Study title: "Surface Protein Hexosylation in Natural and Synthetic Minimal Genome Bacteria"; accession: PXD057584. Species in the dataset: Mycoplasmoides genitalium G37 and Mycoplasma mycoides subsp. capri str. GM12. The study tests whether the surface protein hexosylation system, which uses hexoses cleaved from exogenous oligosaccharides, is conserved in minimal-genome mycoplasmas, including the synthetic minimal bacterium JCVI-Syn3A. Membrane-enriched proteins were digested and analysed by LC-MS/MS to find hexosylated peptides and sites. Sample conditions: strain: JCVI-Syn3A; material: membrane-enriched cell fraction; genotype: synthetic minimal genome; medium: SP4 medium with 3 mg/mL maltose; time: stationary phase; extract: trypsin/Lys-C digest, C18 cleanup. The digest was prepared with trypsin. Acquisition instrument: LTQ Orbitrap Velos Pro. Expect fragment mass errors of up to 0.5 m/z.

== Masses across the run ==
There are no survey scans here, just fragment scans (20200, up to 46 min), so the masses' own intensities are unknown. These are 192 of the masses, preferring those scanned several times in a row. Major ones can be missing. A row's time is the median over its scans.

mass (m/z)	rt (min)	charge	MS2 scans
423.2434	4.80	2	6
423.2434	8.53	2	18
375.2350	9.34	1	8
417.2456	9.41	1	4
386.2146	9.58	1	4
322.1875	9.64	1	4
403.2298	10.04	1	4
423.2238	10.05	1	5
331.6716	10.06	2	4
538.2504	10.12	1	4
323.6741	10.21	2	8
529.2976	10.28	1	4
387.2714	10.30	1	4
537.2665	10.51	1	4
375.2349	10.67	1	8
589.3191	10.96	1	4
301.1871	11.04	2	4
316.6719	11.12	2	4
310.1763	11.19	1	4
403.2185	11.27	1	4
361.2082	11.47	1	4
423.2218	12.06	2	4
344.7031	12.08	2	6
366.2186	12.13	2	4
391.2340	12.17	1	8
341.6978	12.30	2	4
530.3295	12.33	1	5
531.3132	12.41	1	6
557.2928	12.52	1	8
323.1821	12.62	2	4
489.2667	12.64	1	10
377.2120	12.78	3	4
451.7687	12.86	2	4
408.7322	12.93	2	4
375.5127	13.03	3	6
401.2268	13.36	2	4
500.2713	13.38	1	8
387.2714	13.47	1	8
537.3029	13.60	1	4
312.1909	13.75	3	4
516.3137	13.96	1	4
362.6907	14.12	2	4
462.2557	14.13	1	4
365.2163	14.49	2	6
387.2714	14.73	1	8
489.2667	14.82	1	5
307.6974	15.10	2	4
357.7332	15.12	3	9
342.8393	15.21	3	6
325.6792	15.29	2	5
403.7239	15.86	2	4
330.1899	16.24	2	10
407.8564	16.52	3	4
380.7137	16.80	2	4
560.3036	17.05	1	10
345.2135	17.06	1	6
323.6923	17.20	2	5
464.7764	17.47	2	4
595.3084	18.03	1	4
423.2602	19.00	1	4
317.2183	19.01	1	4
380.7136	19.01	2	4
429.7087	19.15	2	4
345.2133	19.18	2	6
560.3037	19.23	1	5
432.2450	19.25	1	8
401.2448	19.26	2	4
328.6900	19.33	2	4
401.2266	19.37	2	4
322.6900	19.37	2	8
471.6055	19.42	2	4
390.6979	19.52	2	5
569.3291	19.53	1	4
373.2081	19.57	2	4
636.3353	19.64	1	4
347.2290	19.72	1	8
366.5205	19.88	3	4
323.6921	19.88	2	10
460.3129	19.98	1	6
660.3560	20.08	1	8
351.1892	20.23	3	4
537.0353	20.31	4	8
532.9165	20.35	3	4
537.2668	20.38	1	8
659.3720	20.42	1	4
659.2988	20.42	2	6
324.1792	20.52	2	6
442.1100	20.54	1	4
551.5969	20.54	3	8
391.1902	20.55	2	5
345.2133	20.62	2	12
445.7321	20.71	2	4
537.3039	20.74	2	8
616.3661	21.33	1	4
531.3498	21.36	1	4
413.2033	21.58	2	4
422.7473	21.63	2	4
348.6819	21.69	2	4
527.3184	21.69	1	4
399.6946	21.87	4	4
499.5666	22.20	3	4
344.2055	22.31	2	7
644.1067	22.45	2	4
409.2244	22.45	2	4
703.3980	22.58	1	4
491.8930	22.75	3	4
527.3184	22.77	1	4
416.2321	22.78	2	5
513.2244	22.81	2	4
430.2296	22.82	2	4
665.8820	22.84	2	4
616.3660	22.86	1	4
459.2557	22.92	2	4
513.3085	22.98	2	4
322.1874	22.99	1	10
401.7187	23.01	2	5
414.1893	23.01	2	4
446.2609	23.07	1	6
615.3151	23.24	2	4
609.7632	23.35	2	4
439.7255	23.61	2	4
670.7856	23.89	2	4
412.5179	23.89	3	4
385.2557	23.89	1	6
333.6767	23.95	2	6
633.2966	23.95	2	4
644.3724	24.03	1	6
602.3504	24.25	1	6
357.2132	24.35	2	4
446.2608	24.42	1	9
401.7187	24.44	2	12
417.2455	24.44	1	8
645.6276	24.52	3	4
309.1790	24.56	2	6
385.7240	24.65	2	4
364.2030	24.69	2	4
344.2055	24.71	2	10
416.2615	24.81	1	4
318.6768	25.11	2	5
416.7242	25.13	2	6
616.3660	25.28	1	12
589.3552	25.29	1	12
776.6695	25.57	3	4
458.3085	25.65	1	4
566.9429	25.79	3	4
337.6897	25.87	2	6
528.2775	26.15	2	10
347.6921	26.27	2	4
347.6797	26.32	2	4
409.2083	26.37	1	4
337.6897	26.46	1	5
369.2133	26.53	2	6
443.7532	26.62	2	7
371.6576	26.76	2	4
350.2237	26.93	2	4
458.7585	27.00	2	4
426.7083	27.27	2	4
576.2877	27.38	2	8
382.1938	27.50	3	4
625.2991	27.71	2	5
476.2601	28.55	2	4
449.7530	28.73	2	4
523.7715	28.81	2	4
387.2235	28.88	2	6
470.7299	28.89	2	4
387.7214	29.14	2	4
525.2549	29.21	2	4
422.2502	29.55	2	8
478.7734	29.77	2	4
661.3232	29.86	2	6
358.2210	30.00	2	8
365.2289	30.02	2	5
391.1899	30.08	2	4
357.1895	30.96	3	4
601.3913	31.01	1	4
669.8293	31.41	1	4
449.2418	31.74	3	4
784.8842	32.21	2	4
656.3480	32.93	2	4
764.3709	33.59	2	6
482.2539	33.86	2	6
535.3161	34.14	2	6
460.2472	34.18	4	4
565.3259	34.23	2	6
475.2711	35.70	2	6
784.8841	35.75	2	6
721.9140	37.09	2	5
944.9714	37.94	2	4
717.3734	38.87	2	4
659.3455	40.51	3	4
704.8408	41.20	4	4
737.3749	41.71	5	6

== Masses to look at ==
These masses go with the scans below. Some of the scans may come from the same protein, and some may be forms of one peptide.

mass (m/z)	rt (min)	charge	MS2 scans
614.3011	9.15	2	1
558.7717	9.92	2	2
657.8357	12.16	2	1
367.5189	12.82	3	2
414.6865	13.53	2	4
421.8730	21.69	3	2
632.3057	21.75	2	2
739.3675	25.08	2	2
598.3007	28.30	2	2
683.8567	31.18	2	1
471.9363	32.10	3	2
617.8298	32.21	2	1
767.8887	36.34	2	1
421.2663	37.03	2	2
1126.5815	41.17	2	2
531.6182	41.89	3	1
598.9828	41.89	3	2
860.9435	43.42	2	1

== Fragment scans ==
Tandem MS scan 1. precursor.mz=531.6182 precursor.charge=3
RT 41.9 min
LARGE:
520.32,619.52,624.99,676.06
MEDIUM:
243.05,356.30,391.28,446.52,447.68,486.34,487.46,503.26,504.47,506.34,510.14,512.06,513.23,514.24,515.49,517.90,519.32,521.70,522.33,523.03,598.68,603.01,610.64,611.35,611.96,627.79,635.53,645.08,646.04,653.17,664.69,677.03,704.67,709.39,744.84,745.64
Ions assigned:
243.05,b2
356.30,b3
391.28,y6++
519.32,b9-H2O++
520.32,y4-H2O
619.52,y10++
653.17,b11++
676.06,y11++
Suggested sequence: NQIDDIINEIHLR
Chance of being right: 98%
Protein: UvrABC system protein B (uvrB, Q6MS38, Mycoplasma mycoides)

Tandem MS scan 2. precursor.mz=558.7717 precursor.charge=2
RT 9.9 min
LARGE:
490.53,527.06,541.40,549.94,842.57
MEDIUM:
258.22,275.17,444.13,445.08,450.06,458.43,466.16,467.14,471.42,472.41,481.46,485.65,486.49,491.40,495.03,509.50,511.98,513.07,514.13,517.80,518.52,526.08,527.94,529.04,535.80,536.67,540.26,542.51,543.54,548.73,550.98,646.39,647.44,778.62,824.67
Ions assigned:
258.22,b2-NH3
275.17,b2
471.42,y5
472.41,y5 iso1
490.53,y9++
549.94,precursor-H2O++
646.39,b5
647.44,b5 iso1
824.67,y8-H2O
842.57,y8
Suggested sequence: HHSM[Oxidation]HPGGLK
Chance of being right: 99%
Protein: Large ribosomal subunit protein uL13 (rplM, Q6MSQ6, Mycoplasma mycoides)

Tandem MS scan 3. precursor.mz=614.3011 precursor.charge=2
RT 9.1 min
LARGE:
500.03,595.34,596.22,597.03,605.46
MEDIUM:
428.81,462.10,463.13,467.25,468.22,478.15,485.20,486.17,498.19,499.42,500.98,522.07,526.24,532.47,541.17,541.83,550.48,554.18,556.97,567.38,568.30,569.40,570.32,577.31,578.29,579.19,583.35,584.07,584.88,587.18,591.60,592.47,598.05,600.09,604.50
Ions assigned:
605.46,precursor-H2O++
Suggested sequence: KPGSTEEHTNK
Chance of being right: 35%
Protein: Lipoassociated domain protein (TS59_0272, A0AAE2EJ97, Mycoplasma mycoides), if the peptide is right

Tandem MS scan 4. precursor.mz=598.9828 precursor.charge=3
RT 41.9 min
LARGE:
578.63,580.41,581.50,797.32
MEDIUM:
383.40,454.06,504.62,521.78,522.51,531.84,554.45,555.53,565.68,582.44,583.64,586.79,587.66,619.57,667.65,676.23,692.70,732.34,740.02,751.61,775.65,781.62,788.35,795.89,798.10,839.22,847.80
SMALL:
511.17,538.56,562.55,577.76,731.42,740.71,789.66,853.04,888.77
Ions assigned:
531.84,y13+++
619.57,y10++
676.23,y11++
740.02,y12++
781.62,y6
788.35,b7
797.32,y13++
847.80,y14++
Suggested sequence: TTNQIDDIINEIHLR
Chance of being right: 99%
Protein: UvrABC system protein B (uvrB, Q6MS38, Mycoplasma mycoides)

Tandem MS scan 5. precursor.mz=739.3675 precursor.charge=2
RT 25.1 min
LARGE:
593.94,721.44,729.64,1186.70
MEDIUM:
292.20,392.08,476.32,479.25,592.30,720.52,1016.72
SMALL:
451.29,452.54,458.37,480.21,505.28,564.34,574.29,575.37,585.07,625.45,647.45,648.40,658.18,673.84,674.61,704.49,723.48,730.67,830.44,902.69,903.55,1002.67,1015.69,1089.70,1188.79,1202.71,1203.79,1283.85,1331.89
Ions assigned:
292.20,b2
458.37,b4-H2O
476.32,b4
505.28,a5
593.94,y11++
648.40,b6
830.44,y7
1002.67,y9
1186.70,y11
1202.71,b11
1331.89,b12
Suggested sequence: YKPSGDQNQAIEK
Chance of being right: 99%
Protein: UvrABC system protein B (uvrB, Q6MS38, Mycoplasma mycoides)

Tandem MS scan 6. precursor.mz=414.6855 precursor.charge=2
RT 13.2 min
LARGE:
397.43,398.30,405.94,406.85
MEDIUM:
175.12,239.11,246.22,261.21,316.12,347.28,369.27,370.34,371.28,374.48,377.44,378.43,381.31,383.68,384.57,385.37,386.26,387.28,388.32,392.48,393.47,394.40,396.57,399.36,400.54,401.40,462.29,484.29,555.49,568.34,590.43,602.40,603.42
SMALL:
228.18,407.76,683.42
Ions assigned: no assignments
Suggested sequence: unknown

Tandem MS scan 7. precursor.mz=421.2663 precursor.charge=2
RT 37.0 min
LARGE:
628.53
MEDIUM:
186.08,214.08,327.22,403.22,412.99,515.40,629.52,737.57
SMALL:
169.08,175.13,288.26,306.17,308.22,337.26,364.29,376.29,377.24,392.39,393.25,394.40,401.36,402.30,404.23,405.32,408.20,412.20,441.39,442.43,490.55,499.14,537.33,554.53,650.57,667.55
Ions assigned:
175.13,y1
186.08,a2
214.08,b2
288.26,y2
327.22,b3
515.40,y4
554.53,b5
628.53,y5
629.52,y5 iso1
667.55,b6
Suggested sequence: NVINLIR
Chance of being right: 99%
Protein: ATPase associated with various cellular activities family protein (TS59_1154, A0AAE2EIP9, Mycoplasma mycoides)

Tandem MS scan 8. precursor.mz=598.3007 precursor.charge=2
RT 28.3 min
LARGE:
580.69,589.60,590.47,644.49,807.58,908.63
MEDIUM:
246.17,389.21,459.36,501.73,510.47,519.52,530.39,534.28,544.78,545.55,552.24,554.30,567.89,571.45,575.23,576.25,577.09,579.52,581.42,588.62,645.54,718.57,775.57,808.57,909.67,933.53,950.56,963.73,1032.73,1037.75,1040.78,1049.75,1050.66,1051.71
Ions assigned:
246.17,y2
389.21,b4
459.36,y4
510.47,y9-H2O++
519.52,y9++
530.39,y5
534.28,b5-H2O
552.24,b5
589.60,precursor-H2O++
644.49,y6
645.54,y6 iso1
807.58,y7
808.57,y7 iso1
908.63,y8
909.67,y8 iso1
933.53,b9-NH3
950.56,b9
1037.75,y9
1049.75,b10
Suggested sequence: ASETYNANVVK
Chance of being right: 99%
Protein: Phosphoglucomutase/phosphomannomutase, C-terminal domain protein (TS59_0910, A0AAE2EHG0, Mycoplasma mycoides)

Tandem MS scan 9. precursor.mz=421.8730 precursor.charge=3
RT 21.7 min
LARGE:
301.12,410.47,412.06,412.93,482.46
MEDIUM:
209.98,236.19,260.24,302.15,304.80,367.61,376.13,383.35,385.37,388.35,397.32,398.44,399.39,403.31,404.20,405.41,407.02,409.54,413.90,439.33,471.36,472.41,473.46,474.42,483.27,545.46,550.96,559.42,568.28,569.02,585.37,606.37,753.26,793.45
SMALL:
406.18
Ions assigned:
236.19,y5++
260.24,y2
301.12,b2
304.80,y6++
388.35,b6-H2O++
397.32,b6++
410.47,a3
471.36,y5
472.41,y5 iso1
482.46,y9++
550.96,y10++
559.42,b10++
793.45,b6
Suggested sequence: YHHSMHPGGLK
Chance of being right: 99%
Protein: Large ribosomal subunit protein uL13 (rplM, Q6MSQ6, Mycoplasma mycoides)

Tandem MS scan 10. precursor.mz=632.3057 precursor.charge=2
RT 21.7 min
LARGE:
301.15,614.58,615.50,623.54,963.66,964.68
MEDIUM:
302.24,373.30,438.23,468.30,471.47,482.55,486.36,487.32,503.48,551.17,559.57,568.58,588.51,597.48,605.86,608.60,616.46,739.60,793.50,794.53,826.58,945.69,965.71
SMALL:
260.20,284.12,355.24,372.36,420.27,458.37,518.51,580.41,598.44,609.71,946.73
Same neutral mass as scan 9, in a different charge state and at about the same time. Shared peaks include scan 9's b2, b6, y5, y9++ and y10++.
Ions assigned:
301.15,b2
420.27,b3-H2O
438.23,b3
471.47,y5
482.55,y9++
551.17,y10++
608.60,y6
609.71,y6 iso1
623.54,precursor-H2O++
739.60,y7
793.50,b6
794.53,b6 iso1
826.58,y8
945.69,y9-H2O
946.73,y9-H2O iso1
963.66,y9
964.68,y9 iso1
Suggested sequence: YHHSMHPGGLK
Chance of being right: 99%
Protein: Large ribosomal subunit protein uL13 (rplM, Q6MSQ6, Mycoplasma mycoides)

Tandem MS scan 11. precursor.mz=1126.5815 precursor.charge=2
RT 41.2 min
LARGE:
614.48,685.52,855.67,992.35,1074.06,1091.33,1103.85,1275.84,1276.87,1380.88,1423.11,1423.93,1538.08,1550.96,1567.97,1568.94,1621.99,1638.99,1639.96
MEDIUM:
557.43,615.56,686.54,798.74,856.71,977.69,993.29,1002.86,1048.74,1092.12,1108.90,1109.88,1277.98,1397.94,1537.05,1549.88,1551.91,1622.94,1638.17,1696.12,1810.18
Ions assigned:
557.43,y5
614.48,y6
685.52,y7
686.54,y7 iso1
798.74,y8
855.67,y9
856.71,y9 iso1
977.69,b10
992.35,y20++
1002.86,y10
1048.74,y21++
1103.85,y11
1275.84,y13
1276.87,y13 iso1
1397.94,b14
1423.11,y14
1423.93,y14 iso1
1537.05,y15
1549.88,b16-H2O
1567.97,b16
1568.94,b16 iso1
1638.17,y16
1638.99,b17
1639.96,b17 iso1
1696.12,b18
Suggested sequence: GVISSGNTNFGDTFGIAGPIISK
Chance of being right: 99%
Protein: Protein NrdI (nrdI, Q6MSC4, Mycoplasma mycoides)

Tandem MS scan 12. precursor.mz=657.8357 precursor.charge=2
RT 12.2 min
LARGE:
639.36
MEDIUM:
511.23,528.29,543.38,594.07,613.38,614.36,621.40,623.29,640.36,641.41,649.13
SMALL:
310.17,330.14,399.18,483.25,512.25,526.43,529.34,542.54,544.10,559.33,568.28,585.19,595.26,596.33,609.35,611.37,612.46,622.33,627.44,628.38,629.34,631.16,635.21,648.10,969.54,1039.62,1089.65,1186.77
Compared with scan 5, this peptide measures about 163.06 Da lighter. The peaks in common include that scan's y11 and y11++. Moved by the same mass: scan 5's b11 to 1039.62 (b10 here).
Ions assigned:
594.07,y11++
613.38,b6
649.13,precursor-H2O++
1039.62,b10
1089.65,y10
1186.77,y11
Suggested sequence: KPSGDQNQAIEK
Chance of being right: 70%
Protein: UvrABC system protein B (uvrB, Q6MS38, Mycoplasma mycoides), if the peptide is right

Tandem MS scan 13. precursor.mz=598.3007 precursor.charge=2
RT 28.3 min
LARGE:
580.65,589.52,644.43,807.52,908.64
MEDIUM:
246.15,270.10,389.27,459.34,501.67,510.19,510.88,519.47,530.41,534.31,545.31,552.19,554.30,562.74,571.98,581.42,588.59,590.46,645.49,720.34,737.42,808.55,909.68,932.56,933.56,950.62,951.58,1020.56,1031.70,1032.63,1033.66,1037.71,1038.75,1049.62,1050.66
The same precursor as scan 8 and at about the same time. Recurring here: scan 8's y2, y4, y5, y6, y7, y8, y9 and y9++.
Ions assigned:
246.15,y2
270.10,b3-H2O
389.27,b4
459.34,y4
519.47,y9++
530.41,y5
534.31,b5-H2O
552.19,b5
562.74,y10++
589.52,precursor-H2O++
644.43,y6
645.49,y6 iso1
720.34,b7-NH3
737.42,b7
807.52,y7
808.55,y7 iso1
908.64,y8
909.68,y8 iso1
932.56,b9-H2O
933.56,b9-NH3
950.62,b9
951.58,b9 iso1
1020.56,y9-NH3
1031.70,b10-H2O
1032.63,b10-NH3
1033.66,b10-NH3 iso1
1037.71,y9
1038.75,y9 iso1
1049.62,b10
Suggested sequence: ASETYNANVVK
Chance of being right: 99%
Protein: Phosphoglucomutase/phosphomannomutase, C-terminal domain protein (TS59_0910, A0AAE2EHG0, Mycoplasma mycoides)

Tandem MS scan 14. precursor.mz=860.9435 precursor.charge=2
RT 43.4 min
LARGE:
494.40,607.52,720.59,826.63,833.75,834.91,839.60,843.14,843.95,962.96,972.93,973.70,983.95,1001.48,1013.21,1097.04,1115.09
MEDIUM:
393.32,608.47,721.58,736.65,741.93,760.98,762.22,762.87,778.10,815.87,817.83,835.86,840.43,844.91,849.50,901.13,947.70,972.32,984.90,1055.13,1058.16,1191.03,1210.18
Ions assigned:
393.32,y3
494.40,y4
607.52,y5
608.47,y5 iso1
720.59,y6
721.58,y6 iso1
760.98,y13++
817.83,y14++
833.75,y7
Suggested sequence: SISDQDLEIILTSMR
Chance of being right: 99%
Protein: Nitroreductase family protein (TS59_0391, A0AAE2JT71, Mycoplasma mycoides)

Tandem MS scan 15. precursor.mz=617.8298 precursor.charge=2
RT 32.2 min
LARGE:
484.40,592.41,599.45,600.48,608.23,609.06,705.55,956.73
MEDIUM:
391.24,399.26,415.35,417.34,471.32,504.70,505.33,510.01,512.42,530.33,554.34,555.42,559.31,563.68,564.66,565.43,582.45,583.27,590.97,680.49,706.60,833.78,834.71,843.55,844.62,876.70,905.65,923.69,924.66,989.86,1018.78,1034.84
Ions assigned:
399.26,b4-H2O
417.34,b4
505.33,y4
512.42,b5-H2O
530.33,b5
592.41,y5
705.55,y6
706.60,y6 iso1
905.65,y8
Suggested sequence: ISESILSEQTK
Chance of being right: 99%
Protein: UvrABC system protein B (uvrB, Q6MS38, Mycoplasma mycoides)

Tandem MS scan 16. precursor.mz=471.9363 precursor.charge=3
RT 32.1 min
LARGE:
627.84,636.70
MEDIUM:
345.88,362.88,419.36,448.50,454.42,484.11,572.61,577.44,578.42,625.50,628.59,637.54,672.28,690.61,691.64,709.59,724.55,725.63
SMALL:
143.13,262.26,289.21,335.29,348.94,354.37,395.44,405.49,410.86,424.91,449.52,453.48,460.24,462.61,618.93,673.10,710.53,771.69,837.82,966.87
Ions assigned:
335.29,y3
345.88,y6++
362.88,b7++
395.44,y7++
419.36,b8++
448.50,y4
449.52,y4 iso1
484.11,b9++
572.61,y10++
577.44,y5
578.42,y5 iso1
625.50,b6
627.84,y11-H2O++ or y11-NH3++
636.70,y11++
672.28,y12++
690.61,y6
691.64,y6 iso1
724.55,b7
725.63,b7 iso1
Suggested sequence: AAQKPEVLEISTK
Chance of being right: 99%
Protein: Large ribosomal subunit protein uL13 (rplM, Q6MSQ6, Mycoplasma mycoides)

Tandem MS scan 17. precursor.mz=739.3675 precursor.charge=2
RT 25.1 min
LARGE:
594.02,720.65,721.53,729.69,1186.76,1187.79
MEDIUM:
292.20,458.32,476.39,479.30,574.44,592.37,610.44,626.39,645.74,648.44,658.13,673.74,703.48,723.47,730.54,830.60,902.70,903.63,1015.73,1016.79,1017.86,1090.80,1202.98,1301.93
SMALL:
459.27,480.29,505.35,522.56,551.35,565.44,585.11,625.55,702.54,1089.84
The same precursor as scan 5 and at about the same time. Shared peaks include scan 5's b2, b4, b6, y7, y11 and y11++.
Ions assigned:
292.20,b2
458.32,b4-H2O
476.39,b4
505.35,a5
594.02,y11++
648.44,b6
702.54,y6
830.60,y7
1186.76,y11
1187.79,y11 iso1
Suggested sequence: YKPSGDQNQAIEK
Chance of being right: 99%
Protein: UvrABC system protein B (uvrB, Q6MS38, Mycoplasma mycoides)

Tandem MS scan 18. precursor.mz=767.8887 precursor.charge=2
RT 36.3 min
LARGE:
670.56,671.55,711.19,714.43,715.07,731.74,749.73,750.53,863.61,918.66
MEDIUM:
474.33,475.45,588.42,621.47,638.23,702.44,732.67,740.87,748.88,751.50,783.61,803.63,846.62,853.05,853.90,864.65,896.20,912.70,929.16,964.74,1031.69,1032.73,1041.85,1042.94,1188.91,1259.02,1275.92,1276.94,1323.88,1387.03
Ions assigned: no assignments
Suggested sequence: not identified

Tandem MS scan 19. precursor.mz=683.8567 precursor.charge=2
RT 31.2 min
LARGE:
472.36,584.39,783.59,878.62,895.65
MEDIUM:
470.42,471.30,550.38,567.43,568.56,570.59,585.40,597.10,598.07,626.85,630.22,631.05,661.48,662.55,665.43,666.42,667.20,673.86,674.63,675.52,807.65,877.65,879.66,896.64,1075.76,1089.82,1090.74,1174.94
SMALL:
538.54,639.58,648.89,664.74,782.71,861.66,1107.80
Ions assigned:
471.30,b4
472.36,y4
567.43,y5-H2O or b5-NH3
584.39,b5
585.40,y5
626.85,y11++
783.59,y7
877.65,b8-H2O
878.62,b8-NH3 or y8-H2O
895.65,b8
896.64,y8
Suggested sequence: NNNQIPTIPNNK
Chance of being right: 85%
Protein: Lipoassociated domain protein (TS59_0272, A0AAE2EJ97, Mycoplasma mycoides)

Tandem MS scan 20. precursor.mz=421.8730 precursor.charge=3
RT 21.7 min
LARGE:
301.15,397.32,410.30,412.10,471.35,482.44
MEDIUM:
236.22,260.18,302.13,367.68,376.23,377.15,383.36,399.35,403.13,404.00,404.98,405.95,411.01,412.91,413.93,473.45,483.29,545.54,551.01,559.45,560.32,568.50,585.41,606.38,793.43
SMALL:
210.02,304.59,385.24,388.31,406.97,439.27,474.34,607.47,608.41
Same precursor as scan 9 and at about the same time. Recurring here: that scan's b6++, b10++, y2, y5, y5++, y6++, y9++ and y10++.
Ions assigned:
236.22,y5++
260.18,y2
301.15,b2
304.59,y6++
367.68,y10+++
388.31,b6-H2O++
397.32,b6++
410.30,a3
471.35,y5
473.45,y9-H2O++
482.44,y9++
551.01,y10++
559.45,b10++
793.43,b6
Suggested sequence: YHHSMHPGGLK
Chance of being right: 99%
Protein: Large ribosomal subunit protein uL13 (rplM, Q6MSQ6, Mycoplasma mycoides)

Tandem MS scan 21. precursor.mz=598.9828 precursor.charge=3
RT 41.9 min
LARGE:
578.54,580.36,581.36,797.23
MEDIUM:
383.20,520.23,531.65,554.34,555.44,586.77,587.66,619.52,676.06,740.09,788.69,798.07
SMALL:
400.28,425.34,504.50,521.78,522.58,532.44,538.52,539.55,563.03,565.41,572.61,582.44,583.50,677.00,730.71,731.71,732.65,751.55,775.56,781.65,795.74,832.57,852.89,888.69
The same precursor as scan 4 and at about the same time. The peaks in common include that scan's y6, y10++, y11++, y12++ and y13++.
Ions assigned:
425.34,y3
504.50,y8++
538.52,y4
619.52,y10++
676.06,y11++
740.09,y12++
781.65,y6
797.23,y13++
Suggested sequence: TTNQIDDIINEIHLR
Chance of being right: 99%
Protein: UvrABC system protein B (uvrB, Q6MS38, Mycoplasma mycoides)

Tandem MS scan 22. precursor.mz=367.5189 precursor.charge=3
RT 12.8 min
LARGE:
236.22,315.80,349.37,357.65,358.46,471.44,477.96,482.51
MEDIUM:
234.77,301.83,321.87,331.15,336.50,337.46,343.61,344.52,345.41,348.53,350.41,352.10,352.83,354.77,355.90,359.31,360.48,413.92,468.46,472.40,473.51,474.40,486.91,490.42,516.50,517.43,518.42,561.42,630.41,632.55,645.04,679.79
Ions assigned: no assignments
Suggested sequence: none found

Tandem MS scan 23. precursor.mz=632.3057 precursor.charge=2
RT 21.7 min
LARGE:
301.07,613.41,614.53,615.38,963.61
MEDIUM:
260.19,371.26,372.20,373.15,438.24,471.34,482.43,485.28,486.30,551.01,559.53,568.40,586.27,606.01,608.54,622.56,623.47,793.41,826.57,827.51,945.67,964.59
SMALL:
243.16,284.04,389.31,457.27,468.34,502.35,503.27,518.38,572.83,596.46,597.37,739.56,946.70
The same precursor as scan 10 and at about the same time. The peaks in common include scan 10's b6, y5, y6, y7, y8, y9, y9++ and y10++.
Ions assigned:
243.16,y2-NH3
260.19,y2
301.07,b2
438.24,b3
471.34,y5
482.43,y9++
551.01,y10++
608.54,y6
623.47,precursor-H2O++
739.56,y7
793.41,b6
826.57,y8
827.51,y8 iso1
945.67,y9-H2O
946.70,y9-H2O iso1
963.61,y9
964.59,y9 iso1
Suggested sequence: YHHSMHPGGLK
Chance of being right: 99%
Protein: Large ribosomal subunit protein uL13 (rplM, Q6MSQ6, Mycoplasma mycoides)

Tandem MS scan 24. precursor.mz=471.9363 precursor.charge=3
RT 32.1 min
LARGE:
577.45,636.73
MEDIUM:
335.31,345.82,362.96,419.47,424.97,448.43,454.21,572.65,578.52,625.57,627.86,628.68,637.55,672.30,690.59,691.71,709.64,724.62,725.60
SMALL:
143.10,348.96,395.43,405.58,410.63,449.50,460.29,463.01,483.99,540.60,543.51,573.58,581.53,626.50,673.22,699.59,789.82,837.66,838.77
The same precursor as scan 16 and at about the same time. Shared peaks include scan 16's y4, y5, y6, y6++, y7++, y10++, y11++ and y12++.
Ions assigned:
143.10,b2
335.31,y3
345.82,y6++
362.96,b7++
395.43,y7++
419.47,b8++
448.43,y4
449.50,y4 iso1
483.99,b9++
540.60,b10++
572.65,y10++
577.45,y5
578.52,y5 iso1
636.73,y11++
672.30,y12++
690.59,y6
691.71,y6 iso1
724.62,b7
725.60,b7 iso1
837.66,b8
838.77,b8 iso1
Suggested sequence: AAQKPEVLEISTK
Chance of being right: 99%
Protein: Large ribosomal subunit protein uL13 (rplM, Q6MSQ6, Mycoplasma mycoides)

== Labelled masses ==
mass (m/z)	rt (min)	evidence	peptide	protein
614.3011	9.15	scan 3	KPGSTEEHTNK (only a guess)	Lipoassociated domain protein (A0AAE2EJ97), if the peptide is right
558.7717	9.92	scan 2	HHSM[Oxidation]HPGGLK	rplM
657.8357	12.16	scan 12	KPSGDQNQAIEK (uncertain)	uvrB, if the peptide is right
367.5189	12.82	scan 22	unassigned	-
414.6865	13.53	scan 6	unassigned	-
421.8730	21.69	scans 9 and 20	YHHSMHPGGLK	rplM
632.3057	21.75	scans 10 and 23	YHHSMHPGGLK	rplM
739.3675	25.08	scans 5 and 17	YKPSGDQNQAIEK	uvrB
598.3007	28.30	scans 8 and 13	ASETYNANVVK	Phosphoglucomutase/phosphomannomutase, C-terminal domain protein (A0AAE2EHG0)
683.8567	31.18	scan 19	NNNQIPTIPNNK	Lipoassociated domain protein (A0AAE2EJ97)
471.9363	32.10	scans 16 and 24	AAQKPEVLEISTK	rplM
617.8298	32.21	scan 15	ISESILSEQTK	uvrB
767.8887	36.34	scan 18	unassigned	-
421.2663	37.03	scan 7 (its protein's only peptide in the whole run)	NVINLIR	ATPase associated with various cellular activities family protein (A0AAE2EIP9) (rests on one peptide)
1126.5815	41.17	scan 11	GVISSGNTNFGDTFGIAGPIISK	nrdI
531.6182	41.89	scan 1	NQIDDIINEIHLR	uvrB
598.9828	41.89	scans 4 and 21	TTNQIDDIINEIHLR	uvrB
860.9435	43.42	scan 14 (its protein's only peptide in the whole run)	SISDQDLEIILTSMR	Nitroreductase family protein (A0AAE2JT71) (rests on one peptide)

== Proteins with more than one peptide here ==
- Scans 1, 4, 5, 15, 17 and 21: 4 peptides of UvrABC system protein B (uvrB, Q6MS38, Mycoplasma mycoides). These scans cover residues 20-32, 437-451 and 602-612 of its 671 residues. Scan 12 may belong here too.
- Scans 2, 9, 10, 16, 20, 23 and 24: 3 peptides of Large ribosomal subunit protein uL13 (rplM, Q6MSQ6, Mycoplasma mycoides). These scans cover residues 76-86 and 134-146 of its 151 residues.